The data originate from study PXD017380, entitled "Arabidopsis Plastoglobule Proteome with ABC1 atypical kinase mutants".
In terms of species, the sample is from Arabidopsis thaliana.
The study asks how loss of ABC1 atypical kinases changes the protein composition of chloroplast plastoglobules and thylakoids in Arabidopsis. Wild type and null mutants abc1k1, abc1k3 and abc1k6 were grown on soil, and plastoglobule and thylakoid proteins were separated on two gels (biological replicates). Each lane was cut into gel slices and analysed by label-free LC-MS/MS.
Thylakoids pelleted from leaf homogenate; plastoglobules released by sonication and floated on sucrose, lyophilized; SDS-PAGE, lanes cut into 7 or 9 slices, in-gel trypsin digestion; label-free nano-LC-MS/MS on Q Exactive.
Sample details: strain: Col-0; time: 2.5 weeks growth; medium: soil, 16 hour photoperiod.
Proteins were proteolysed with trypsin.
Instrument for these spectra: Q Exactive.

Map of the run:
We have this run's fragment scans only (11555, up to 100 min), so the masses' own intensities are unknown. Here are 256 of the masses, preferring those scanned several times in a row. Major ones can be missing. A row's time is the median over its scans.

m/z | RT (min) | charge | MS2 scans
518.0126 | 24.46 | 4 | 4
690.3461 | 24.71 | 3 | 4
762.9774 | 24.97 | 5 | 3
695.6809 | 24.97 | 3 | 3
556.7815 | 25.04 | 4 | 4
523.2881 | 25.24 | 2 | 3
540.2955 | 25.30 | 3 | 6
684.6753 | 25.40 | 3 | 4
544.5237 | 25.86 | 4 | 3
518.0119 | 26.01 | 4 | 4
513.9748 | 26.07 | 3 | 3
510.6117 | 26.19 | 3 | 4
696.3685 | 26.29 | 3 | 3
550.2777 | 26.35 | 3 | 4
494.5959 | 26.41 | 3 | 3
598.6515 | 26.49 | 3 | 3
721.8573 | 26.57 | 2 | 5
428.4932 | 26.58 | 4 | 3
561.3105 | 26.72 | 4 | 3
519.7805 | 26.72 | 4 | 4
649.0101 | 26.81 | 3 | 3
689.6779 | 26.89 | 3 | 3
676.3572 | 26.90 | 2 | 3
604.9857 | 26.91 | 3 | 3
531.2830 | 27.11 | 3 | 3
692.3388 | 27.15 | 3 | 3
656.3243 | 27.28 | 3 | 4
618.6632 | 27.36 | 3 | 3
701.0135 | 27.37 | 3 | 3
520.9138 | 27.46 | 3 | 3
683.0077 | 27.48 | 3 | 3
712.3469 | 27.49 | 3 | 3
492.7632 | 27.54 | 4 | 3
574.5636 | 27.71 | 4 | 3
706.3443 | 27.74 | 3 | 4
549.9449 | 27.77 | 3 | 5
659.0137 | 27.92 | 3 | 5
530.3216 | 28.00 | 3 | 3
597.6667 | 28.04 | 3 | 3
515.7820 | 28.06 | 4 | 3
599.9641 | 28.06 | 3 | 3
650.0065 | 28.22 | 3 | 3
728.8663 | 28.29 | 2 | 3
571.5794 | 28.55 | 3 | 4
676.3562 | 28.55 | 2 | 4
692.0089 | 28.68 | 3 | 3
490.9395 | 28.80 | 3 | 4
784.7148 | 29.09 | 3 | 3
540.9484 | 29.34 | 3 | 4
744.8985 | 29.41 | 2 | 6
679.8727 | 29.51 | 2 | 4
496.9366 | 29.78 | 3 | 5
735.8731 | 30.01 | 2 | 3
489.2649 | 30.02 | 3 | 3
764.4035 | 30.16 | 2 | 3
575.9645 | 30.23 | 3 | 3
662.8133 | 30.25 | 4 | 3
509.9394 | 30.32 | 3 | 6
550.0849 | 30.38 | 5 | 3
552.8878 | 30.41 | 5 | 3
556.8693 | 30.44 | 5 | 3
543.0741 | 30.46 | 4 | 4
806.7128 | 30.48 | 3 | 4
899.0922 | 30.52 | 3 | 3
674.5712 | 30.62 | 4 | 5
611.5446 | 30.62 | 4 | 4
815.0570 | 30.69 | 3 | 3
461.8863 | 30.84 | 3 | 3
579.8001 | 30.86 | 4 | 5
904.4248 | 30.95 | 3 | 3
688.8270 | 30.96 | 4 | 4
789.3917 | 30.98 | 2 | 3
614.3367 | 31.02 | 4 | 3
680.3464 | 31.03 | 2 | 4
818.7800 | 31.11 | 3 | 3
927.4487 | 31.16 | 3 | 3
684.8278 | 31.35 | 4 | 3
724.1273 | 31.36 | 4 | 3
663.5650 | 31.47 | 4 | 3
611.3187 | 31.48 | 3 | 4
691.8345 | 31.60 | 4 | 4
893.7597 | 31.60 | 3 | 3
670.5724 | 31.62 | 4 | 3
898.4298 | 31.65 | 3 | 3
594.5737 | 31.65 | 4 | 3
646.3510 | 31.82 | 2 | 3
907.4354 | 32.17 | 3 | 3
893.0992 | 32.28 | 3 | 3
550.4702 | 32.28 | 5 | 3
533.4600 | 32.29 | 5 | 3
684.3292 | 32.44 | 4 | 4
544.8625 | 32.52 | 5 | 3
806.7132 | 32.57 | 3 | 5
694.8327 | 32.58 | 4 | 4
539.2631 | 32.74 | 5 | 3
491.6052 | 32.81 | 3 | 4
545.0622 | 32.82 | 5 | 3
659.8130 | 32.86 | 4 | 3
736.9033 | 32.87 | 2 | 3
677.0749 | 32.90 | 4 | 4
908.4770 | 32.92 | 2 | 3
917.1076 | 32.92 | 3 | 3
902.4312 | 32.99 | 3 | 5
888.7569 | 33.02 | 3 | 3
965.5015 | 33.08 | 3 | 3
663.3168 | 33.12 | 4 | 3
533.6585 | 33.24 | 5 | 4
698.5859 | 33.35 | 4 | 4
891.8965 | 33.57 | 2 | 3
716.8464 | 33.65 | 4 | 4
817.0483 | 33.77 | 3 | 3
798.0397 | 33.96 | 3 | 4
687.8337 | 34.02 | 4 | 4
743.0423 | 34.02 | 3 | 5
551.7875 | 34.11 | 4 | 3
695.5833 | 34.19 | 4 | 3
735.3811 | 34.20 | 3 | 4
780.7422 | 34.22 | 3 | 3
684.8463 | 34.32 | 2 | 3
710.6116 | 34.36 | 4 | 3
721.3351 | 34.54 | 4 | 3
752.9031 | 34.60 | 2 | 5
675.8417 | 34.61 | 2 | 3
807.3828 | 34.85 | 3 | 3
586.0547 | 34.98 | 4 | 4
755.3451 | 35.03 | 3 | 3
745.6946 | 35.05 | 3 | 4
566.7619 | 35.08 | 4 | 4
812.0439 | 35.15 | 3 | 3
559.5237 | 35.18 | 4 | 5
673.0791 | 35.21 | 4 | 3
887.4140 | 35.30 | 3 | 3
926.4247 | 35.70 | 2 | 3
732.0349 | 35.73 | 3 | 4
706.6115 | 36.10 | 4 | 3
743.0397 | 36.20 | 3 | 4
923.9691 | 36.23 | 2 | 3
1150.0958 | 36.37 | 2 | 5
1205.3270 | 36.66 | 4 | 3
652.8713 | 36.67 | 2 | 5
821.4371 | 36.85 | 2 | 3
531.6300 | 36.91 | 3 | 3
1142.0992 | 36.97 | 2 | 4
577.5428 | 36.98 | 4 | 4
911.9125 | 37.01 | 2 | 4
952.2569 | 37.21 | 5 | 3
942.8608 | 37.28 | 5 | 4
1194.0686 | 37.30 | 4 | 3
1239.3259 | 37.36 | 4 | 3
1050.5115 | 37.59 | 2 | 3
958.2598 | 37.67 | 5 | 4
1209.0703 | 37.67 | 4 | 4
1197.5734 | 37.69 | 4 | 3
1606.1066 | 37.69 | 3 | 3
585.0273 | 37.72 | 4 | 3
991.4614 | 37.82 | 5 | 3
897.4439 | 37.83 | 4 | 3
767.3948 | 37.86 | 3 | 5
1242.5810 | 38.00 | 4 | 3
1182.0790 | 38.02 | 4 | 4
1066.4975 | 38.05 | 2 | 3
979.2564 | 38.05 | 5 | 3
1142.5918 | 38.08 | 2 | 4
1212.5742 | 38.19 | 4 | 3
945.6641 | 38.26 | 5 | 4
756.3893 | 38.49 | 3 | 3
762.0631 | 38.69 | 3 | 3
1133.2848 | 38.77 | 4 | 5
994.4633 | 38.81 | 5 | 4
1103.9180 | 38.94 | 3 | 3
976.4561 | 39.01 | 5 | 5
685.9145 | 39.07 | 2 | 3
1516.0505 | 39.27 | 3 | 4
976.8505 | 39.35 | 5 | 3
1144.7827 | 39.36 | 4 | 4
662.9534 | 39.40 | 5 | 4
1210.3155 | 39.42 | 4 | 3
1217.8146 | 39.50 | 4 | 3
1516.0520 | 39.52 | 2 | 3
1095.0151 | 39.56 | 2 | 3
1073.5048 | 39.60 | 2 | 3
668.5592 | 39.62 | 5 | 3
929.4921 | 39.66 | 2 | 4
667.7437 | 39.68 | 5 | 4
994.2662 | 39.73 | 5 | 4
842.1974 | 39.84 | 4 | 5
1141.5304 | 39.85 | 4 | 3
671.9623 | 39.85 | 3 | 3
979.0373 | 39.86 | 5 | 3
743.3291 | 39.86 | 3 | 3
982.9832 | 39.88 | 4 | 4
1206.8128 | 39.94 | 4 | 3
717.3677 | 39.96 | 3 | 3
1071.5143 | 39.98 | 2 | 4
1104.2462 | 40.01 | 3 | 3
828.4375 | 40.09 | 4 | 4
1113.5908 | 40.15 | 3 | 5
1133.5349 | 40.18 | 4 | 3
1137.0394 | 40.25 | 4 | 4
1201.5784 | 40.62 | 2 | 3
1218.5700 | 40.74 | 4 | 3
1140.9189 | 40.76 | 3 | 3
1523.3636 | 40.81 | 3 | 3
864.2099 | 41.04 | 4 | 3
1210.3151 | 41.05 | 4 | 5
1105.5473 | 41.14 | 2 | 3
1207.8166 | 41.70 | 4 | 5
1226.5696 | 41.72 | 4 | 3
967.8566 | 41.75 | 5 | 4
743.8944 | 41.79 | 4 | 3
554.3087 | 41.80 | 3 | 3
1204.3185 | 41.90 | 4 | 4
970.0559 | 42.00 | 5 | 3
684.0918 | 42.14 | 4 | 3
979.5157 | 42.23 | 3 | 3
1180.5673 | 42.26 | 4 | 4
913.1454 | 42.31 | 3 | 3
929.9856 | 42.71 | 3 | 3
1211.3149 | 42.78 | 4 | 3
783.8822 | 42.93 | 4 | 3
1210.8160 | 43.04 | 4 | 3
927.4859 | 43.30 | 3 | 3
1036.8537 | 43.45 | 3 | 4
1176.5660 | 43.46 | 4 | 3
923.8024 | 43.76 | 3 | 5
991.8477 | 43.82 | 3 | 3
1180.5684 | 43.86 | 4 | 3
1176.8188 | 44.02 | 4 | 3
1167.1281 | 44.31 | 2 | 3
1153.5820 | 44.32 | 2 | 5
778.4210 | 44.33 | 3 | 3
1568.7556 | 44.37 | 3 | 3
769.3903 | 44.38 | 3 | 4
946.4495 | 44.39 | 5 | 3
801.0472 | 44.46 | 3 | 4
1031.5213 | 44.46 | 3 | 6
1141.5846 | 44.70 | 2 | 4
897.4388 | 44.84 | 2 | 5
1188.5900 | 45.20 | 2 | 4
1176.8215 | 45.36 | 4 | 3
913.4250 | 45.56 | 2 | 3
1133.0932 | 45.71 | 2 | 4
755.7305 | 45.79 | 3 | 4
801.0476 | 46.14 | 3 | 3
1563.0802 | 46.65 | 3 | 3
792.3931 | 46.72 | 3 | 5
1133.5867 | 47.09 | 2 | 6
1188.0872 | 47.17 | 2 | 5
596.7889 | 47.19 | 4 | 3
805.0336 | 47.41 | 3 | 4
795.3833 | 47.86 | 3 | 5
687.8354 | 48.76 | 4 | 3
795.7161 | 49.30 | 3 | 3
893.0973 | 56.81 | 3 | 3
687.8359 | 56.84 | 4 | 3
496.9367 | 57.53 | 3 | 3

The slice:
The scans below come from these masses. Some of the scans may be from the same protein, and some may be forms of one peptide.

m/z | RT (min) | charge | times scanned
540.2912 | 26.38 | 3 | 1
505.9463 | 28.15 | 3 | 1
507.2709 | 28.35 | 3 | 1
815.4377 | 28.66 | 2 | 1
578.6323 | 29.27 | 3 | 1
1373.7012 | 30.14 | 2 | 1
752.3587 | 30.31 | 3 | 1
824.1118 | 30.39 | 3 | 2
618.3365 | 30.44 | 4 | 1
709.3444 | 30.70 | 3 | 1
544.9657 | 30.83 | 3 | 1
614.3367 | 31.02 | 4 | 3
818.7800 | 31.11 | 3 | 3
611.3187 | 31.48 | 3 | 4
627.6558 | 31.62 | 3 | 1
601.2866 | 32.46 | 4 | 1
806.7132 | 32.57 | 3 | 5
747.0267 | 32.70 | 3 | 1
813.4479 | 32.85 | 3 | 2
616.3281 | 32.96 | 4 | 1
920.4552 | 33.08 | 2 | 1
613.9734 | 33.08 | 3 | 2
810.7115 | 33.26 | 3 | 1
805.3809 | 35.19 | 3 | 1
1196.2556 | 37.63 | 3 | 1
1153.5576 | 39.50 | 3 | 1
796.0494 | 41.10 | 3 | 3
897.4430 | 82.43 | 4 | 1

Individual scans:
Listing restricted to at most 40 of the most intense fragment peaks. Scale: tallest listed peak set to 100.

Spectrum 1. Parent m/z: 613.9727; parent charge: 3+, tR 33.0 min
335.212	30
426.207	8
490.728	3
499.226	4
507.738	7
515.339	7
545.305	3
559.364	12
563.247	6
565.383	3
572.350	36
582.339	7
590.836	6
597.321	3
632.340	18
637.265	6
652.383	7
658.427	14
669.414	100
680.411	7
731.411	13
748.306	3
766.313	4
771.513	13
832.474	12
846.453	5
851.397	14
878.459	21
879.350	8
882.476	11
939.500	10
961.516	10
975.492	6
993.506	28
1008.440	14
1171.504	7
Potential peptides:
#1 WNPSKEIEYPGQVLR with an aluminium ion in place of three protons (+23.958 Da); the site is not settled (prob. 0.40)
Source protein: Oxygen-evolving enhancer protein 2-1, chloroplastic (PSBP1, Q42029), if the peptide is right
Peak annotations: y(4)+ = 515.339, y(5)+ = 572.350, y(6)+ = 669.414, y(6)++ = 335.212, y(7)+ = 832.474, y(8)+ = 961.516, b(6)+ = 766.313, b(8)+ = 1008.440, b(9)+ = 1171.504, y(6)-NH3+ = 652.383, b(6)-H2O+ = 748.306

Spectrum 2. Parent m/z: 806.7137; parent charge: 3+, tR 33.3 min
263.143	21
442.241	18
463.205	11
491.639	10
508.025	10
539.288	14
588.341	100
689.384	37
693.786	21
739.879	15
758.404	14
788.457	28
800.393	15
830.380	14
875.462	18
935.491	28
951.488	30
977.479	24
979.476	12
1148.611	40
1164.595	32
Potential peptides:
#1 FEDNFDATSNLNVM[Dioxidation]VTPTDKK (prob. 0.40)
Source protein: Oxygen-evolving enhancer protein 2-1, chloroplastic (PSBP1, Q42029), if the peptide is right
Peak annotations: y(5)+ = 588.341, y(6)+ = 689.384, y(7)+ = 788.457, y(8)+ = 951.488, y(10)+ = 1164.595, y(13)++ = 739.879

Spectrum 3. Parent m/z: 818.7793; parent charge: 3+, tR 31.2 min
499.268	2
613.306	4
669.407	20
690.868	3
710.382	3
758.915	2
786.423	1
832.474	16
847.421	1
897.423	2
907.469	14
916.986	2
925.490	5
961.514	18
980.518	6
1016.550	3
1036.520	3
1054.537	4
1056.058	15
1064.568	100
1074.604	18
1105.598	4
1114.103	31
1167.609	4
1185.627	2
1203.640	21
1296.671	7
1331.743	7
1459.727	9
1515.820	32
Potential peptides:
#1 VQVPAKW[Oxidation]NPSKEIEYPGQVLR (prob. 0.65)
Source protein: Oxygen-evolving enhancer protein 2-1, chloroplastic (PSBP1, Q42029), if the peptide is right
Peak annotations: y(6)+ = 669.407, y(7)+ = 832.474, y(8)+ = 961.514, y(9)+ = 1074.604, y(10)+ = 1203.640, y(11)+ = 1331.743, y(13)+ = 1515.820, y(16)++ = 980.518, y(18)++ = 1064.568, y(19)++ = 1114.103, b(12)++ = 690.868, y(10)-H2O+ = 1185.627, y(15)-H2O++ = 907.469, y(18)-NH3++ = 1056.058, b(10)-H2O+ = 1105.598, int PAKW[Oxidation] = 499.268

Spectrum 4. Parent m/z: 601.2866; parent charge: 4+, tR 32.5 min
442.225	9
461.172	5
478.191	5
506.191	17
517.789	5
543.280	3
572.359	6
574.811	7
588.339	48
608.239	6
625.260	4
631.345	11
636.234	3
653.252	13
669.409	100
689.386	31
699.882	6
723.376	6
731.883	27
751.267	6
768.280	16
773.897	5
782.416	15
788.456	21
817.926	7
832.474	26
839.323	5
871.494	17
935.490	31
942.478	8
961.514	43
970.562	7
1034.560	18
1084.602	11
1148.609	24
Potential peptides:
#1 FEDNFDATSNLNVM[Oxidation]VTPTDKK (prob. 0.99)
Source protein: Oxygen-evolving enhancer protein 2-1, chloroplastic (PSBP1, Q42029)
Peak annotations: y(5)+ = 588.339, y(6)+ = 689.386, y(7)+ = 788.456, y(8)+ = 935.490, y(9)+ = 1034.560, y(9)++ = 517.789, y(10)+ = 1148.609, y(10)++ = 574.811, y(11)++ = 631.345, y(13)++ = 731.883, y(14)++ = 782.416, y(15)++ = 817.926, b(4)+ = 506.191, b(5)+ = 653.252, b(6)+ = 768.280, b(7)+ = 839.323, y(8)-CH4SO+ = 871.494, y(9)-CH4SO+ = 970.562, y(10)-CH4SO+ = 1084.602, y(13)-CH4SO++ = 699.882, y(13)-NH3++ = 723.376, y(14)-NH3++ = 773.897, b(5)-NH3+ = 636.234, b(6)-NH3+ = 751.267, a(4)+ = 478.191, a(5)+ = 625.260

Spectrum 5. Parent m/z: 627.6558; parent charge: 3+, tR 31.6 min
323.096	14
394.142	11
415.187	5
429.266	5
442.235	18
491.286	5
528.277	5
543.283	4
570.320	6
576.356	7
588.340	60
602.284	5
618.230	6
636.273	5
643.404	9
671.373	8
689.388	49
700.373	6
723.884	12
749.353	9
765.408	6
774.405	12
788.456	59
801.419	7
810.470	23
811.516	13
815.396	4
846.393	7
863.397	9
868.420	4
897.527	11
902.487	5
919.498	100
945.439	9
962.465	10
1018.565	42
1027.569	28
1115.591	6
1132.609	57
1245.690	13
Relative to scan 4, the neutral mass is about 521.17 Da lighter. The peaks in common include that scan's y(5)+, y(6)+ and y(7)+.
Potential peptides:
#1 FDATSNLNVMVTPTDKK (prob. 0.99)
Source protein: Oxygen-evolving enhancer protein 2-1, chloroplastic (PSBP1, Q42029)
Peak annotations: y(4)+ = 491.286, y(5)+ = 588.340, y(6)+ = 689.388, y(7)+ = 788.456, y(8)+ = 919.498, y(9)+ = 1018.565, y(10)+ = 1132.609, y(11)+ = 1245.690, y(13)++ = 723.884, y(14)++ = 774.405, b(6)+ = 636.273, b(7)+ = 749.353, b(8)+ = 863.397, b(9)+ = 962.465, y(6)-H2O+ = 671.373, y(10)-NH3+ = 1115.591, y(14)-H2O++ = 765.408, y(15)-NH3++ = 801.419, b(9)-NH3+ = 945.439, int TPTD = 415.187, int PTDK = 442.235

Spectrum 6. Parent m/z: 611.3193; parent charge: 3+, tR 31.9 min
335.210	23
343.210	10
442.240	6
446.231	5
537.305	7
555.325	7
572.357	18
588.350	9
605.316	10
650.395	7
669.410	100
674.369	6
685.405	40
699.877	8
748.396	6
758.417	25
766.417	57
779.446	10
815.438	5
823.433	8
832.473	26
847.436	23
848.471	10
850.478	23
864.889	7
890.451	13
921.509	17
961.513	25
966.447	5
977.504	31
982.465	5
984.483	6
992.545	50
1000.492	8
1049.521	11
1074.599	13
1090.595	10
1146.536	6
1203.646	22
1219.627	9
Potential peptides:
#1 W[Oxidation]NPSKEIEYPGQVLR (prob. 0.35)
#2 WNP[Oxidation]SKEIEYPGQVLR (prob. 0.20)
#3 WNPSKEIEYP[Oxidation]GQVLR (prob. 0.15)
Source protein: Oxygen-evolving enhancer protein 2-1, chloroplastic (PSBP1, Q42029), if the peptide is right
Peak annotations, taking the likeliest candidate: y(5)+ = 572.357, y(6)+ = 669.410, y(6)++ = 335.210, y(7)+ = 832.473, y(8)+ = 961.513, y(9)+ = 1074.599, y(10)+ = 1203.646, y(13)++ = 758.417, y(14)++ = 815.438, y(5)-NH3+ = 555.325, b(8)-H2O+ = 982.465, p-H2O+++ = 605.316

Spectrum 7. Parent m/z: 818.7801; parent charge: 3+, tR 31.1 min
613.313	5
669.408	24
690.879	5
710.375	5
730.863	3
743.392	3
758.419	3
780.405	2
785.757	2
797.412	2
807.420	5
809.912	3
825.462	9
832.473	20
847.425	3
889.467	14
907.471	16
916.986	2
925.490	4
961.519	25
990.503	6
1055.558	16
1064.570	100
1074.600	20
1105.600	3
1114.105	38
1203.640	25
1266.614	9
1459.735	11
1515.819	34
Potential peptides:
#1 VQVPAKW[Oxidation]NPSKEIEYPGQVLR (prob. 0.30)
#2 VQVP[Oxidation]AKWNPSKEIEYPGQVLR (prob. 0.10)
Source protein: Oxygen-evolving enhancer protein 2-1, chloroplastic (PSBP1, Q42029), if the peptide is right
Peak annotations, taking the likeliest candidate: y(6)+ = 669.408, y(7)+ = 832.473, y(8)+ = 961.519, y(9)+ = 1074.600, y(10)+ = 1203.640, y(13)+ = 1515.819, y(13)++ = 758.419, y(18)++ = 1064.570, y(19)++ = 1114.105, y(20)+++ = 785.757, b(7)+ = 825.462, b(12)++ = 690.879, y(15)-H2O++ = 907.471, y(18)-H2O++ = 1055.558, b(10)-H2O+ = 1105.600, int PAKW[Oxidation]N = 613.313

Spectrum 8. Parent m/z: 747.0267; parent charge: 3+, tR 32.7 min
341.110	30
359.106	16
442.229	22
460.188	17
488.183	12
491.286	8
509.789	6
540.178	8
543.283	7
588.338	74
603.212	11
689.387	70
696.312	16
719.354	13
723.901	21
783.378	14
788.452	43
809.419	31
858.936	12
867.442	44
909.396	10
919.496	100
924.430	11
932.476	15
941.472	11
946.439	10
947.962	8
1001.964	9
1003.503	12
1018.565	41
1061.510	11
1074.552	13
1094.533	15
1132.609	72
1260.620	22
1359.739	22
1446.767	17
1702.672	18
Against scan 5, this peptide measures about 358.11 Da heavier. Recurring here: scan 5's y(4)+, y(5)+, y(6)+, y(7)+, y(8)+, y(9)+ and y(10)+.
Potential peptides:
#1 EDNFDATSNLNVMVTPTDKK (prob. 0.99)
Source protein: Oxygen-evolving enhancer protein 2-1, chloroplastic (PSBP1, Q42029)
Peak annotations: y(4)+ = 491.286, y(5)+ = 588.338, y(6)+ = 689.387, y(7)+ = 788.452, y(8)+ = 919.496, y(9)+ = 1018.565, y(9)++ = 509.789, y(10)+ = 1132.609, y(12)+ = 1359.739, y(13)+ = 1446.767, y(16)++ = 867.442, y(16)-NH3++ = 858.936, b(3)-H2O+ = 341.110, b(4)-H2O+ = 488.183, b(5)-H2O+ = 603.212, int PTDK = 442.229

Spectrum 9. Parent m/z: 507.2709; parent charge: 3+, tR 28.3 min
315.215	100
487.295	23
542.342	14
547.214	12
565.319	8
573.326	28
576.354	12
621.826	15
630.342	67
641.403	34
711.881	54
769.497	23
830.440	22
Potential peptides:
#1 PYNGDGFKVQVPAK (prob. 0.90)
Source protein: Oxygen-evolving enhancer protein 2-1, chloroplastic (PSBP1, Q42029)
Peak annotations: y(6)+ = 641.403, y(7)+ = 769.497, y(9)++ = 487.295, y(11)++ = 573.326, y(12)++ = 630.342, y(13)++ = 711.881, b(5)+ = 547.214, y(12)-NH3++ = 621.826

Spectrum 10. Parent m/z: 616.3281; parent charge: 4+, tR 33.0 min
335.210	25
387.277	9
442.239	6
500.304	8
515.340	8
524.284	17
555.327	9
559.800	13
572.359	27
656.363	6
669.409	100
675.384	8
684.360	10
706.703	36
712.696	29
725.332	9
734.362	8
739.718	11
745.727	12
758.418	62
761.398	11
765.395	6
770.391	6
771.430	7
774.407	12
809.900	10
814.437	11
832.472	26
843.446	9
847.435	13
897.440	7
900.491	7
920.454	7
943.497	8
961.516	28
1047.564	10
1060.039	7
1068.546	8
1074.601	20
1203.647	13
Potential peptides:
#1 VQVPAKWNPSKEIEYPGQVLR and an aluminium ion in place of three protons (+23.958 Da), position not fixed by the fragments (prob. 0.90)
Source protein: Oxygen-evolving enhancer protein 2-1, chloroplastic (PSBP1, Q42029)
Peak annotations: y(3)+ = 387.277, y(4)+ = 515.340, y(5)+ = 572.359, y(6)+ = 669.409, y(6)++ = 335.210, y(7)+ = 832.472, y(8)+ = 961.516, y(9)+ = 1074.601, y(13)++ = 770.391, y(15)++ = 920.454, y(18)++ = 1068.546, y(18)+++ = 712.696, y(19)+++ = 745.727, b(15)++ = 897.440, y(5)-NH3+ = 555.327, y(8)-H2O+ = 943.497, y(13)-H2O++ = 761.398, y(18)-NH3++ = 1060.039

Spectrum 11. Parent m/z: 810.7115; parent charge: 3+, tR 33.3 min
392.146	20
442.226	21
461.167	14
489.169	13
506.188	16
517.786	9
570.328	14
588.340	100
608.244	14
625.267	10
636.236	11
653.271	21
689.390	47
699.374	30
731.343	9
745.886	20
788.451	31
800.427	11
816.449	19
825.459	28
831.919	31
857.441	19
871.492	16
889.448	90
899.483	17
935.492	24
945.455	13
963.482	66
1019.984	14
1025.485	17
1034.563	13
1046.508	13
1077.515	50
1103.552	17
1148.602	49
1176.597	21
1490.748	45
Relative to scan 4, the neutral mass is about 28.00 Da heavier. The peaks in common include scan 4's b(4)+, y(5)+, y(6)+, y(7)+, y(8)+, y(9)+, y(9)++ and y(10)+. Shifted by that mass, divided by the ion's charge: scan 4's y(13)++ to 745.886, y(15)++ to 831.919.
Potential peptides:
#1 FEDNFDATS[Formyl]NLNVM[Oxidation]VTPTDKK (prob. 0.85)
Source protein: Oxygen-evolving enhancer protein 2-1, chloroplastic (PSBP1, Q42029)
Peak annotations: y(5)+ = 588.340, y(6)+ = 689.390, y(7)+ = 788.451, y(8)+ = 935.492, y(9)+ = 1034.563, y(9)++ = 517.786, y(10)+ = 1148.602, y(13)+ = 1490.748, y(13)++ = 745.886, y(15)++ = 831.919, y(16)++ = 889.448, y(18)++ = 1019.984, y(19)++ = 1077.515, b(3)+ = 392.146, b(4)+ = 506.188, b(5)+ = 653.271, y(5)-H2O+ = 570.328, y(8)-CH4SO+ = 871.492, y(16)-CH4SO++ = 857.441, b(4)-NH3+ = 489.169, b(5)-NH3+ = 636.236, a(5)+ = 625.267

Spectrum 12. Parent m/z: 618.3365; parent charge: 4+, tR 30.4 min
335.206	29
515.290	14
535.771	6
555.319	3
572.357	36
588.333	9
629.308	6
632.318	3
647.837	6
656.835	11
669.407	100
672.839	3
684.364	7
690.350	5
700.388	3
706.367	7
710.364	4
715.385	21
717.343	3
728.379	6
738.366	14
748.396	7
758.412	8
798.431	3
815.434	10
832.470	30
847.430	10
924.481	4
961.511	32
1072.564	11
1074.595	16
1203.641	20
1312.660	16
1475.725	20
Against scan 10, the neutral mass is about 8.03 Da heavier. Recurring here: that scan's y(5)+, y(6)+, y(6)++, y(7)+, y(8)+ and y(9)+. Moved by the same mass, divided by the ion's charge: that scan's y(15)++ to 924.481, y(18)++ to 1072.564, y(18)+++ to 715.385, y(19)+++ to 748.396.
Potential peptides:
#1 VQVPAKW[Dioxidation]NPSKEIEYPGQVLR (prob. 0.85)
Source protein: Oxygen-evolving enhancer protein 2-1, chloroplastic (PSBP1, Q42029)
Peak annotations: y(5)+ = 572.357, y(6)+ = 669.407, y(6)++ = 335.206, y(7)+ = 832.470, y(8)+ = 961.511, y(9)+ = 1074.595, y(10)+ = 1203.641, y(13)++ = 758.412, y(14)++ = 815.434, y(15)++ = 924.481, y(18)++ = 1072.564, y(18)+++ = 715.385, y(19)+++ = 748.396, b(19)+++ = 728.379, y(5)-NH3+ = 555.319, b(12)-NH3++ = 690.350, int PAKW[Dioxidation]N = 629.308

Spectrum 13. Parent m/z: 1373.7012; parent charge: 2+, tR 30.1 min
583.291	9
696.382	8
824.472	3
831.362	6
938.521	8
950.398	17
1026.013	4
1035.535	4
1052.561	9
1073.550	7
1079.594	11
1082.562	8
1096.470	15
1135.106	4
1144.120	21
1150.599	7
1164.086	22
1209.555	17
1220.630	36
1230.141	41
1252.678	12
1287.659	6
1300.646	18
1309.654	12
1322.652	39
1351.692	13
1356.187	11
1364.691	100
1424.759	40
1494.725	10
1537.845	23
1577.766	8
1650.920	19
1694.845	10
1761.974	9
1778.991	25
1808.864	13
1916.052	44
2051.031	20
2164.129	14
Potential peptides:
#1 TADGDEGGKHQLITATVNGGKLYIC[Carbamidomethyl]K (prob. 0.99)
Source protein: Oxygen-evolving enhancer protein 2-1, chloroplastic (PSBP1, Q42029) (or a close relative)
Peak annotations: y(4)+ = 583.291, y(5)+ = 696.382, y(6)+ = 824.472, y(8)+ = 938.521, y(9)+ = 1052.561, y(11)+ = 1252.678, y(13)+ = 1424.759, y(14)+ = 1537.845, y(15)+ = 1650.920, y(16)+ = 1778.991, y(17)+ = 1916.052, y(20)++ = 1079.594, y(21)++ = 1144.120, y(23)++ = 1230.141, y(24)++ = 1287.659, b(9)+ = 831.362, b(11)+ = 1096.470, b(12)+ = 1209.555, b(13)+ = 1322.652, b(15)+ = 1494.725, b(17)+ = 1694.845, b(18)+ = 1808.864, b(21)+ = 2051.031, b(21)++ = 1026.013, b(22)+ = 2164.129, b(22)++ = 1082.562, b(23)++ = 1164.086, b(24)++ = 1220.630, b(25)++ = 1300.646, y(9)-NH3+ = 1035.535, y(16)-NH3+ = 1761.974, y(21)-H2O++ = 1135.106, b(10)-H2O+ = 950.398, b(16)-H2O+ = 1577.766, b(22)-H2O++ = 1073.550, p-H2O++ = 1364.691

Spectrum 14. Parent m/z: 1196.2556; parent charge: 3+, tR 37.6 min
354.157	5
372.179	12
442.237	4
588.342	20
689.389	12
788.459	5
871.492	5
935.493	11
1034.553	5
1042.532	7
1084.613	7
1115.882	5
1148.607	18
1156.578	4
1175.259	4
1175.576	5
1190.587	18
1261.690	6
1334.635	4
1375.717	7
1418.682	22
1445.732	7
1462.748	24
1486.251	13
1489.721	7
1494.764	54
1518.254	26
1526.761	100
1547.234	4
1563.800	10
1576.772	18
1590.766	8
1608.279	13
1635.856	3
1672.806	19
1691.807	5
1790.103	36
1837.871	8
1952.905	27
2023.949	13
Relative to scan 4, the neutral mass is about 1184.63 Da heavier. The peaks in common include scan 4's y(5)+, y(6)+, y(7)+, y(8)+, y(9)+ and y(10)+. Shifted by that mass: scan 4's b(5)+ to 1837.871 (b(15)+ here), b(6)+ to 1952.905 (b(16)+ here), b(7)+ to 2023.949 (b(17)+ here).
Potential peptides:
#1 EIEYPGQVLRFEDNFDATSNLNVM[Oxidation]VTPTDKK (prob. 0.99)
Source protein: Oxygen-evolving enhancer protein 2-1, chloroplastic (PSBP1, Q42029)
Peak annotations: y(5)+ = 588.342, y(6)+ = 689.389, y(7)+ = 788.459, y(8)+ = 935.493, y(9)+ = 1034.553, y(10)+ = 1148.607, y(11)+ = 1261.690, y(12)+ = 1375.717, y(13)+ = 1462.748, y(14)+ = 1563.800, y(27)++ = 1526.761, y(28)++ = 1608.279, y(29)++ = 1672.806, b(3)+ = 372.179, b(13)+ = 1576.772, b(15)+ = 1837.871, b(16)+ = 1952.905, b(17)+ = 2023.949, y(8)-CH4SO+ = 871.492, y(13)-NH3+ = 1445.732, y(27)-CH4SO++ = 1494.764, y(27)-NH3++ = 1518.254, b(28)-NH3++ = 1590.766, p-NH3+++ = 1190.587

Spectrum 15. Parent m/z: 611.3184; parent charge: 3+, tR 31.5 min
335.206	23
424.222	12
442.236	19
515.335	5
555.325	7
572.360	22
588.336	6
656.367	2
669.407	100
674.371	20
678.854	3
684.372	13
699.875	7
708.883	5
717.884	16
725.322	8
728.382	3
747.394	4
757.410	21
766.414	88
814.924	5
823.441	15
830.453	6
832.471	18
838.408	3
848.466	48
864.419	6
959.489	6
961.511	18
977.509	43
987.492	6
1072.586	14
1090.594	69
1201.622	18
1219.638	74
Potential peptides: no reliable match

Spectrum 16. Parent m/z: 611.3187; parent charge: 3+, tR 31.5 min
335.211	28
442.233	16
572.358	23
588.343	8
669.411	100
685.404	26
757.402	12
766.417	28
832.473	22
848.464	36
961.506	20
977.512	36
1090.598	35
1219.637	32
Potential peptides:
#1 WNPSKEIEYP[Oxidation]GQVLR (prob. 0.45)
Source protein: Oxygen-evolving enhancer protein 2-1, chloroplastic (PSBP1, Q42029), if the peptide is right
Peak annotations: y(5)+ = 572.358, y(6)+ = 685.404, y(7)+ = 848.464, y(8)+ = 977.512, y(9)+ = 1090.598, y(10)+ = 1219.637, y(13)++ = 766.417, y(13)-H2O++ = 757.402, int PSKE = 442.233

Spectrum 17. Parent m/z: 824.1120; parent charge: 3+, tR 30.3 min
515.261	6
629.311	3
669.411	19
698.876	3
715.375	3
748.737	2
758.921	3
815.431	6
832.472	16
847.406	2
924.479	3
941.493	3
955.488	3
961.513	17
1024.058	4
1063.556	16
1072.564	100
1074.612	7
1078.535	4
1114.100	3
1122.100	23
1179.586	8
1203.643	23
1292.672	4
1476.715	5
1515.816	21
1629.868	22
Same neutral mass as scan 12, in a different charge state and at about the same time. The peaks in common include that scan's y(7)+, y(8)+, y(9)+, y(10)+, y(14)++, y(15)++, y(18)++ and y(18)+++.
Potential peptides:
#1 VQVPAKW[Dioxidation]NPSKEIEYPGQVLR (prob. 0.90)
Source protein: Oxygen-evolving enhancer protein 2-1, chloroplastic (PSBP1, Q42029)
Peak annotations: y(6)+ = 669.411, y(7)+ = 832.472, y(8)+ = 961.513, y(9)+ = 1074.612, y(10)+ = 1203.643, y(13)+ = 1515.816, y(14)+ = 1629.868, y(14)++ = 815.431, y(15)++ = 924.479, y(17)++ = 1024.058, y(18)++ = 1072.564, y(18)+++ = 715.375, y(19)++ = 1122.100, b(8)+ = 955.488, b(12)++ = 698.876, y(18)-H2O++ = 1063.556, b(16)-NH3++ = 941.493, int PAKW[Dioxidation] = 515.261, int PAKW[Dioxidation]N = 629.311

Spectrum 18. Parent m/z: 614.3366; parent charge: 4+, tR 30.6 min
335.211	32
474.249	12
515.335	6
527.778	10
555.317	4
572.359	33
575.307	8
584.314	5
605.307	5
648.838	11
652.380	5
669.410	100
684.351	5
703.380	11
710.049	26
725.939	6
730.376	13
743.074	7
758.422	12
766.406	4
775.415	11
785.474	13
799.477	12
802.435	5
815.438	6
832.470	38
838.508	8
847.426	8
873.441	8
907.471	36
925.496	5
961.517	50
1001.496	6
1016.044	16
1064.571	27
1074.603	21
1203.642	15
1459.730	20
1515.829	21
Compared with scan 10, the neutral mass is about 7.97 Da lighter. The peaks in common include scan 10's y(4)+, y(5)+, y(6)+, y(6)++, y(7)+, y(8)+ and y(9)+. Shifted by that mass, divided by the ion's charge: scan 10's y(18)++ to 1064.571, y(18)+++ to 710.049, y(19)+++ to 743.074.
Potential peptides:
#1 VQVPAKW[Oxidation]NPSKEIEYPGQVLR (prob. 0.65)
Source protein: Oxygen-evolving enhancer protein 2-1, chloroplastic (PSBP1, Q42029), if the peptide is right
Peak annotations: y(4)+ = 515.335, y(5)+ = 572.359, y(6)+ = 669.410, y(6)++ = 335.211, y(7)+ = 832.470, y(8)+ = 961.517, y(9)+ = 1074.603, y(10)+ = 1203.642, y(13)+ = 1515.829, y(13)++ = 758.422, y(14)++ = 815.438, y(17)++ = 1016.044, y(18)++ = 1064.571, y(18)+++ = 710.049, y(19)+++ = 743.074, y(6)-NH3+ = 652.380, y(15)-H2O++ = 907.471, int PSKEI = 555.317

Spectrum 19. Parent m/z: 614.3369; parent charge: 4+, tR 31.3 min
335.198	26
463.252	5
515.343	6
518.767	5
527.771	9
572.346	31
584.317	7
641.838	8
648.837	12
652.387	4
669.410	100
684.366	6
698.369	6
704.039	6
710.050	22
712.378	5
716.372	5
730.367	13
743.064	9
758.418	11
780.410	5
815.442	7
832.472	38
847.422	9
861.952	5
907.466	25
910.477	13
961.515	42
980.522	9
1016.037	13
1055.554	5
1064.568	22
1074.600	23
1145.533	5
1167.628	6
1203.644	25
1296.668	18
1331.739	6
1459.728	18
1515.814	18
Against scan 10, the neutral mass is about 7.96 Da lighter. Shared peaks include that scan's y(5)+, y(6)+, y(7)+, y(8)+ and y(9)+. Shifted by that mass, divided by the ion's charge: scan 10's y(18)++ to 1064.568, y(18)+++ to 710.050, y(19)+++ to 743.064.
Potential peptides:
#1 VQVPAKW[Oxidation]NPSKEIEYPGQVLR (prob. 0.65)
Source protein: Oxygen-evolving enhancer protein 2-1, chloroplastic (PSBP1, Q42029), if the peptide is right
Peak annotations: y(5)+ = 572.346, y(6)+ = 669.410, y(7)+ = 832.472, y(8)+ = 961.515, y(9)+ = 1074.600, y(10)+ = 1203.644, y(11)+ = 1331.739, y(13)+ = 1515.814, y(13)++ = 758.418, y(14)++ = 815.442, y(16)++ = 980.522, y(17)++ = 1016.037, y(18)++ = 1064.568, y(18)+++ = 710.050, y(19)+++ = 743.064, y(6)-NH3+ = 652.387, y(15)-H2O++ = 907.466, y(18)-H2O++ = 1055.554

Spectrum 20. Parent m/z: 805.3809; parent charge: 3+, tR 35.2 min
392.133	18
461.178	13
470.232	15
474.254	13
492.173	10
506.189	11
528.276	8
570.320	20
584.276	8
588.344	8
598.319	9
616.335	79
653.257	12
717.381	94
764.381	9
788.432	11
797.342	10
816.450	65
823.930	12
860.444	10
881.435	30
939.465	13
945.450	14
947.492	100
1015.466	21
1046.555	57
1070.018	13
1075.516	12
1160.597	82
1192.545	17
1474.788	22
Potential peptides:
#1 FEDNFDATSNLNVMVTPTDK[Formyl]K (prob. 0.30)
#2 FEDNFDATSNLNVMVTPT[Formyl]DKK (prob. 0.10)
Source protein: Oxygen-evolving enhancer protein 2-1, chloroplastic (PSBP1, Q42029), if the peptide is right
Peak annotations, taking the likeliest candidate: y(5)+ = 616.335, y(6)+ = 717.381, y(7)+ = 816.450, y(8)+ = 947.492, y(8)++ = 474.254, y(9)+ = 1046.555, y(10)+ = 1160.597, y(15)++ = 823.930, y(16)++ = 881.435, b(4)+ = 506.189, b(5)+ = 653.257, y(5)-H2O+ = 598.319, int DNFD = 492.173

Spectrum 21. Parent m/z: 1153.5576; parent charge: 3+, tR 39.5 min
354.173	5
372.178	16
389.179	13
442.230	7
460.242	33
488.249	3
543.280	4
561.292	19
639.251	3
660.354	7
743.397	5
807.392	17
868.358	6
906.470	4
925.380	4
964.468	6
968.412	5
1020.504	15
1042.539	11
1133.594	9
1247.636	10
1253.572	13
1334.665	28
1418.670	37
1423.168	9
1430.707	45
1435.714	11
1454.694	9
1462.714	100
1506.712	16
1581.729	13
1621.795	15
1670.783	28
Relative to scan 14, the neutral mass is about 128.09 Da lighter. Shared peaks include scan 14's b(3)+. Shifted by that mass: that scan's y(5)+ to 460.242 (y(4)+ here), y(6)+ to 561.292 (y(5)+ here), y(7)+ to 660.354 (y(6)+ here), y(8)+ to 807.392 (y(7)+ here), y(9)+ to 906.470 (y(8)+ here).
Potential peptides:
#1 EIEYPGQVLRFEDNFDATSNLNVM[Oxidation]VTPTDK (prob. 0.90)
Source protein: Oxygen-evolving enhancer protein 2-1, chloroplastic (PSBP1, Q42029)
Peak annotations: y(4)+ = 460.242, y(5)+ = 561.292, y(6)+ = 660.354, y(7)+ = 807.392, y(8)+ = 906.470, y(9)+ = 1020.504, y(10)+ = 1133.594, y(11)+ = 1247.636, y(12)+ = 1334.665, y(13)+ = 1435.714, y(15)+ = 1621.795, y(26)++ = 1462.714, b(3)+ = 372.178, y(4)-H2O+ = 442.230, y(5)-H2O+ = 543.280, y(7)-CH4SO+ = 743.397, y(26)-CH4SO++ = 1430.707

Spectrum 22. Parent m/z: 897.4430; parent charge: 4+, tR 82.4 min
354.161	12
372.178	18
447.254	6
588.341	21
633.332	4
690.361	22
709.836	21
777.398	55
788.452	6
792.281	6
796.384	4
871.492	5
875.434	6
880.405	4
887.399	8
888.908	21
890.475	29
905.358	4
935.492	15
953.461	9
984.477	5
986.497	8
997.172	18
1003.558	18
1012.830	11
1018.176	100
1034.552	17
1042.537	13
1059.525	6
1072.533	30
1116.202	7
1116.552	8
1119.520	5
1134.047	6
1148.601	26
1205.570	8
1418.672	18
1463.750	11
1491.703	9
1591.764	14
The same neutral mass as scan 14, in a different charge state, but 45 min later. Recurring here: that scan's b(3)+, y(5)+, y(7)+, y(8)+, y(9)+ and y(10)+.
Potential peptides:
#1 EIEYPGQVLRFEDNFDATSNLNVM[Oxidation]VTPTDKK (prob. 0.90)
Source protein: Oxygen-evolving enhancer protein 2-1, chloroplastic (PSBP1, Q42029)
Peak annotations: y(5)+ = 588.341, y(7)+ = 788.452, y(8)+ = 935.492, y(9)+ = 1034.552, y(10)+ = 1148.601, y(16)++ = 875.434, y(27)+++ = 1018.176, y(28)+++ = 1072.533, b(3)+ = 372.178, y(8)-CH4SO+ = 871.492, y(20)-NH3++ = 1119.520, b(3)-H2O+ = 354.161, b(26)-NH3++ = 1491.703

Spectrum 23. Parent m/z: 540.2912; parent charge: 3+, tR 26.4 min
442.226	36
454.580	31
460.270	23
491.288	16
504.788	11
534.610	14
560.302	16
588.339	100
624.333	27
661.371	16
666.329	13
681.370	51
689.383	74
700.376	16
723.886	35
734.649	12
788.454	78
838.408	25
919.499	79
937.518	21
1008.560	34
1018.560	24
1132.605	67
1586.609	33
Against scan 5, the neutral mass is about 262.09 Da lighter. Recurring here: scan 5's y(4)+, y(5)+, y(6)+, y(7)+, y(8)+, y(9)+, y(10)+ and y(13)++. Shifted by that mass: scan 5's b(9)+ to 700.376 (b(7)+ here).
Potential peptides:
#1 ATSNLNVMVTPTDKK (prob. 0.99)
Source protein: Oxygen-evolving enhancer protein 2-1, chloroplastic (PSBP1, Q42029)
Peak annotations: y(4)+ = 491.288, y(5)+ = 588.339, y(6)+ = 689.383, y(7)+ = 788.454, y(8)+ = 919.499, y(9)+ = 1018.560, y(10)+ = 1132.605, y(13)++ = 723.886, b(7)+ = 700.376, p-NH3+++ = 534.610

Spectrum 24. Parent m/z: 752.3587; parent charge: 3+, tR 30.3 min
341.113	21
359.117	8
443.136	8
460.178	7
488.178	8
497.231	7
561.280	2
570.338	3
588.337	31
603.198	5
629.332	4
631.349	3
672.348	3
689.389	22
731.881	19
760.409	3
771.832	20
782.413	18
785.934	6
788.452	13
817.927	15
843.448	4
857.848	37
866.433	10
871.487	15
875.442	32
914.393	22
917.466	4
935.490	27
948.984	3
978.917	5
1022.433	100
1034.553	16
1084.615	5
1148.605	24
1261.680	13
Against scan 8, this peptide measures about 16.00 Da heavier. The peaks in common include that scan's y(5)+, y(6)+ and y(7)+. Shifted by that mass, divided by the ion's charge: that scan's y(8)+ to 935.490, y(9)+ to 1034.553, y(10)+ to 1148.605, y(16)++ to 875.442.
Potential peptides:
#1 EDNFDATSNLNVM[Oxidation]VTPTDKK (prob. 0.99)
Source protein: Oxygen-evolving enhancer protein 2-1, chloroplastic (PSBP1, Q42029)
Peak annotations: y(5)+ = 588.337, y(6)+ = 689.389, y(7)+ = 788.452, y(8)+ = 935.490, y(9)+ = 1034.553, y(10)+ = 1148.605, y(11)+ = 1261.680, y(11)++ = 631.349, y(13)++ = 731.881, y(14)++ = 782.413, y(15)++ = 817.927, y(16)++ = 875.442, y(17)++ = 948.984, b(3)+ = 359.117, y(6)-NH3+ = 672.348, y(8)-CH4SO+ = 871.487, y(8)-H2O+ = 917.466, y(16)-CH4SO++ = 843.448, y(16)-H2O++ = 866.433, b(3)-H2O+ = 341.113, b(4)-H2O+ = 488.178, b(5)-H2O+ = 603.198

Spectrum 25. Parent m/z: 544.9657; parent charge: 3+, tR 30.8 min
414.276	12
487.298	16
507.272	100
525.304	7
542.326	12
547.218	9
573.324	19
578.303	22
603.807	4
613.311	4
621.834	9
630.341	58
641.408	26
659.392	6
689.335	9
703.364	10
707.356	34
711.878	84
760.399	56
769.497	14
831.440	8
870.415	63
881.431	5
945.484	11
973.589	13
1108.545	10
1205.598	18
Compared with scan 9, the neutral mass is about 113.08 Da heavier. Shared peaks include scan 9's y(6)+, y(7)+, y(9)++, y(11)++, y(12)++ and y(13)++.
Potential peptides:
#1 LPYNGDGFKVQVPAK (prob. 0.99)
Source protein: Oxygen-evolving enhancer protein 2-1, chloroplastic (PSBP1, Q42029)
Peak annotations: y(4)+ = 414.276, y(5)+ = 542.326, y(6)+ = 641.408, y(7)+ = 769.497, y(9)+ = 973.589, y(9)++ = 487.298, y(11)++ = 573.324, y(12)++ = 630.341, y(13)++ = 711.878, y(14)++ = 760.399, y(14)+++ = 507.272, y(5)-NH3+ = 525.304, y(12)-NH3++ = 621.834, y(13)-NH3++ = 703.364, int PYNGD = 547.218

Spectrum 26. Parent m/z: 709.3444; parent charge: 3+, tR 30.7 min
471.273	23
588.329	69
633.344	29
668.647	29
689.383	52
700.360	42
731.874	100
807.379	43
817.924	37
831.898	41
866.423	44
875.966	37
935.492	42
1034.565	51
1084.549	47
Relative to scan 24, the neutral mass is about 129.04 Da lighter. Shared peaks include that scan's y(5)+, y(6)+, y(8)+, y(9)+, y(13)++ and y(15)++.
Potential peptides:
#1 DNFDATSNLNVM[Oxidation]VTPTDKK (prob. 0.90)
Source protein: Oxygen-evolving enhancer protein 2-1, chloroplastic (PSBP1, Q42029)
Peak annotations: y(5)+ = 588.329, y(6)+ = 689.383, y(8)+ = 935.492, y(9)+ = 1034.565, y(13)++ = 731.874, y(15)++ = 817.924, y(16)-H2O++ = 866.423

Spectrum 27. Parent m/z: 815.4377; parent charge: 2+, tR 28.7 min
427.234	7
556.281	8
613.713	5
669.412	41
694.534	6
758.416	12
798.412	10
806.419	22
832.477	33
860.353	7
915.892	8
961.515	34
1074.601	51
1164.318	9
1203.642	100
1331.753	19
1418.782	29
Against scan 10, the neutral mass is about 832.42 Da lighter. The peaks in common include that scan's y(6)+, y(7)+, y(8)+ and y(9)+.
Potential peptides:
#1 NPSKEIEYPGQVLR (prob. 0.99)
Source protein: Oxygen-evolving enhancer protein 2-1, chloroplastic (PSBP1, Q42029)
Peak annotations: y(6)+ = 669.412, y(7)+ = 832.477, y(8)+ = 961.515, y(9)+ = 1074.601, y(10)+ = 1203.642, y(11)+ = 1331.753, y(12)+ = 1418.782, y(13)++ = 758.416, b(4)+ = 427.234, b(5)+ = 556.281, b(7)+ = 798.412, p-H2O++ = 806.419

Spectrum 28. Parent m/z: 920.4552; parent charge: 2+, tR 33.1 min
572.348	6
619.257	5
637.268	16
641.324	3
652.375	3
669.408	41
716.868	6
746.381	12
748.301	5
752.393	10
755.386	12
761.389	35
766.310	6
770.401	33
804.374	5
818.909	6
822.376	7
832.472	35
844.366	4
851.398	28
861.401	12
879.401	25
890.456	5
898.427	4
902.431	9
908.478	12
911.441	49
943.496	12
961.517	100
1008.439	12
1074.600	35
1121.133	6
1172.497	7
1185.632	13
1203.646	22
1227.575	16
Potential peptides: not identified

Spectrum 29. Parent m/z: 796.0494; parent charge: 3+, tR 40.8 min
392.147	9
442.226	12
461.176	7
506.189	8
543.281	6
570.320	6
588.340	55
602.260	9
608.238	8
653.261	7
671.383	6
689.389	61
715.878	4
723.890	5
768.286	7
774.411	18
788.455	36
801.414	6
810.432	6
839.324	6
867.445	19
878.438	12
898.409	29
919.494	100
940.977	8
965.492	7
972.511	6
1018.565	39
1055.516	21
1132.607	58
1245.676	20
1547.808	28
Relative to scan 4, the neutral mass is about 15.99 Da lighter. The peaks in common include scan 4's b(4)+, b(5)+, b(6)+, b(7)+, y(5)+, y(6)+ and y(7)+. Moved by the same mass, divided by the ion's charge: that scan's y(8)+ to 919.494, y(9)+ to 1018.565, y(10)+ to 1132.607, y(13)++ to 723.890, y(14)++ to 774.411.
Potential peptides:
#1 FEDNFDATSNLNVMVTPTDKK (prob. 0.99)
Source protein: Oxygen-evolving enhancer protein 2-1, chloroplastic (PSBP1, Q42029)
Peak annotations: y(5)+ = 588.340, y(6)+ = 689.389, y(7)+ = 788.455, y(8)+ = 919.494, y(9)+ = 1018.565, y(10)+ = 1132.607, y(13)++ = 723.890, y(14)+ = 1547.808, y(14)++ = 774.411, y(16)++ = 867.445, y(17)++ = 940.977, y(19)++ = 1055.516, b(3)+ = 392.147, b(4)+ = 506.189, b(5)+ = 653.261, b(6)+ = 768.286, b(7)+ = 839.324, y(15)-NH3++ = 801.414

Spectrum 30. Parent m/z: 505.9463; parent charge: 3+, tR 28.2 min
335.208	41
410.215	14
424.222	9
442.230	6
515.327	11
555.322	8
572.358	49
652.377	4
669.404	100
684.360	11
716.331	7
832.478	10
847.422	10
Compared with scan 27, this peptide measures about 114.04 Da lighter. Shared peaks include scan 27's y(6)+ and y(7)+. Shifted by that mass: scan 27's b(5)+ to 442.230 (b(4)+ here), b(7)+ to 684.360 (b(6)+ here).
Potential peptides:
#1 PSKEIEYPGQVLR (prob. 0.99)
Source protein: Oxygen-evolving enhancer protein 2-1, chloroplastic (PSBP1, Q42029)
Peak annotations: y(4)+ = 515.327, y(5)+ = 572.358, y(6)+ = 669.404, y(6)++ = 335.208, y(7)+ = 832.478, b(4)+ = 442.230, b(5)+ = 555.322, b(6)+ = 684.360, b(7)+ = 847.422, y(6)-NH3+ = 652.377, b(4)-H2O+ = 424.222

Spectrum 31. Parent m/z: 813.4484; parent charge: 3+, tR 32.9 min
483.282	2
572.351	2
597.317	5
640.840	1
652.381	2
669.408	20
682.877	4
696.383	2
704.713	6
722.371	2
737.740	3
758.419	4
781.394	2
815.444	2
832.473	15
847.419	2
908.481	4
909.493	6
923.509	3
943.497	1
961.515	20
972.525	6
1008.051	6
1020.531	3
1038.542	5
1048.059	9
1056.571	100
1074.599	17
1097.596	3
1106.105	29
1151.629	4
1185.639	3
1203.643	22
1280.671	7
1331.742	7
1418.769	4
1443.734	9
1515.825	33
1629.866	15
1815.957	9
Against scan 10, this peptide measures about 23.96 Da lighter. Shared peaks include scan 10's y(5)+, y(6)+, y(7)+, y(8)+ and y(9)+. Shifted by that mass, divided by the ion's charge: scan 10's y(13)++ to 758.419, y(15)++ to 908.481, y(18)++ to 1056.571, y(18)+++ to 704.713, y(19)+++ to 737.740.
Potential peptides:
#1 VQVPAKWNPSKEIEYPGQVLR (prob. 0.99)
Source protein: Oxygen-evolving enhancer protein 2-1, chloroplastic (PSBP1, Q42029)
Peak annotations: y(5)+ = 572.351, y(6)+ = 669.408, y(7)+ = 832.473, y(8)+ = 961.515, y(9)+ = 1074.599, y(10)+ = 1203.643, y(11)+ = 1331.742, y(12)+ = 1418.769, y(13)+ = 1515.825, y(13)++ = 758.419, y(14)+ = 1629.866, y(14)++ = 815.444, y(15)+ = 1815.957, y(15)++ = 908.481, y(16)++ = 972.525, y(17)++ = 1008.051, y(18)++ = 1056.571, y(18)+++ = 704.713, y(19)++ = 1106.105, y(19)+++ = 737.740, b(8)+ = 923.509, b(12)++ = 682.877, y(6)-NH3+ = 652.381, y(8)-H2O+ = 943.497, y(10)-H2O+ = 1185.639, y(18)-NH3++ = 1048.059, y(19)-NH3++ = 1097.596, int PAKWN = 597.317

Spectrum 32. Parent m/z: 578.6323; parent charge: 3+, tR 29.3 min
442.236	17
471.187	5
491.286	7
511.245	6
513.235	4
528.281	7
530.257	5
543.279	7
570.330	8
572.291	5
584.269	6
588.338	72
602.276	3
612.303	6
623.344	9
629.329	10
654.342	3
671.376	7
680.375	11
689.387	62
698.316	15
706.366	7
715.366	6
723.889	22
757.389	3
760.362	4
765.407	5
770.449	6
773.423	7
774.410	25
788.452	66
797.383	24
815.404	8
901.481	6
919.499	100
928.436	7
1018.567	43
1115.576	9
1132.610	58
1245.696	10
Relative to scan 23, this peptide measures about 115.02 Da heavier. Recurring here: that scan's y(4)+, y(5)+, y(6)+, y(7)+, y(8)+, y(9)+, y(10)+ and y(13)++.
Potential peptides:
#1 DATSNLNVMVTPTDKK (prob. 0.99)
Source protein: Oxygen-evolving enhancer protein 2-1, chloroplastic (PSBP1, Q42029)
Peak annotations: y(4)+ = 491.286, y(5)+ = 588.338, y(6)+ = 689.387, y(7)+ = 788.452, y(8)+ = 919.499, y(9)+ = 1018.567, y(10)+ = 1132.610, y(11)+ = 1245.696, y(12)++ = 680.375, y(13)++ = 723.889, y(14)++ = 774.410, b(6)+ = 602.276, y(5)-H2O+ = 570.330, y(6)-H2O+ = 671.376, y(7)-H2O+ = 770.449, y(8)-H2O+ = 901.481, y(10)-NH3+ = 1115.576, y(14)-H2O++ = 765.407, b(5)-H2O+ = 471.187, b(6)-H2O+ = 584.269, b(7)-H2O+ = 698.316, b(8)-H2O+ = 797.383, int PTDK = 442.236

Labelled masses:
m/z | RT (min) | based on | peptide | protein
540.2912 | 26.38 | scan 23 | ATSNLNVMVTPTDKK | PSBP1
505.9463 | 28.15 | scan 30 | PSKEIEYPGQVLR | PSBP1
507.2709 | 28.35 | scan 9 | PYNGDGFKVQVPAK | PSBP1
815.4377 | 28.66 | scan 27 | NPSKEIEYPGQVLR | PSBP1
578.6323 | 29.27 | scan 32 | DATSNLNVMVTPTDKK | PSBP1
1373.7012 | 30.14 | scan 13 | TADGDEGGKHQLITATVNGGKLYIC[Carbamidomethyl]K | PSBP1 (or a close relative)
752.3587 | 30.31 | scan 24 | EDNFDATSNLNVM[Oxidation]VTPTDKK | PSBP1
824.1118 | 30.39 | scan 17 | VQVPAKW[Dioxidation]NPSKEIEYPGQVLR | PSBP1
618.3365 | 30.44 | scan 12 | VQVPAKW[Dioxidation]NPSKEIEYPGQVLR | PSBP1
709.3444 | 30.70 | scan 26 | DNFDATSNLNVM[Oxidation]VTPTDKK | PSBP1
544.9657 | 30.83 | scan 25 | LPYNGDGFKVQVPAK | PSBP1
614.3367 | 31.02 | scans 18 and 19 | VQVPAKW[Oxidation]NPSKEIEYPGQVLR (uncertain) | PSBP1, if the peptide is right
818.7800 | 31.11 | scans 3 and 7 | VQVPAKW[Oxidation]NPSKEIEYPGQVLR (uncertain) | PSBP1, if the peptide is right
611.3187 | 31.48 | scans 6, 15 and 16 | WNPSKEIEYP[Oxidation]GQVLR (only a guess) | PSBP1, if the peptide is right
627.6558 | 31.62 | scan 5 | FDATSNLNVMVTPTDKK | PSBP1
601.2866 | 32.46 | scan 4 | FEDNFDATSNLNVM[Oxidation]VTPTDKK | PSBP1
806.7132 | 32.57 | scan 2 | FEDNFDATSNLNVM[Dioxidation]VTPTDKK (only a guess) | PSBP1, if the peptide is right
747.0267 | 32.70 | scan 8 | EDNFDATSNLNVMVTPTDKK | PSBP1
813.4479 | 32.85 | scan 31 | VQVPAKWNPSKEIEYPGQVLR | PSBP1
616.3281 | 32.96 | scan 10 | VQVPAKWNPSKEIEYPGQVLR with an aluminium ion in place of three protons (+23.958 Da) (unlocalised) | PSBP1
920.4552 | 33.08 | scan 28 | unknown | -
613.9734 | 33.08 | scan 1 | WNPSKEIEYPGQVLR with an aluminium ion in place of three protons (+23.958 Da) (unlocalised) (only a guess) | PSBP1, if the peptide is right
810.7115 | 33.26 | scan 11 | FEDNFDATS[Formyl]NLNVM[Oxidation]VTPTDKK | PSBP1
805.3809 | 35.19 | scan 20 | FEDNFDATSNLNVMVTPTDK[Formyl]K (only a guess) | PSBP1, if the peptide is right
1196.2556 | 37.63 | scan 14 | EIEYPGQVLRFEDNFDATSNLNVM[Oxidation]VTPTDKK | PSBP1
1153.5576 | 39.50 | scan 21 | EIEYPGQVLRFEDNFDATSNLNVM[Oxidation]VTPTDK | PSBP1
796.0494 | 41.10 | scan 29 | FEDNFDATSNLNVMVTPTDKK | PSBP1
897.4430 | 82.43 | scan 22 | EIEYPGQVLRFEDNFDATSNLNVM[Oxidation]VTPTDKK | PSBP1

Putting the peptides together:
- Scans 4, 5, 8, 9, 10, 11, 12, 13, 14, 17, 21, 22, 23, 24, 25, 26, 27, 29, 30, 31 and 32: 14 peptides of Oxygen-evolving enhancer protein 2-1, chloroplastic (PSBP1, Q42029). These scans cover residues 96-146 and 212-237 of its 263 residues. 1 of the peptides could also come from a close relative. Scans 1, 2, 3, 6, 7, 16, 18, 19 and 20 may belong here too.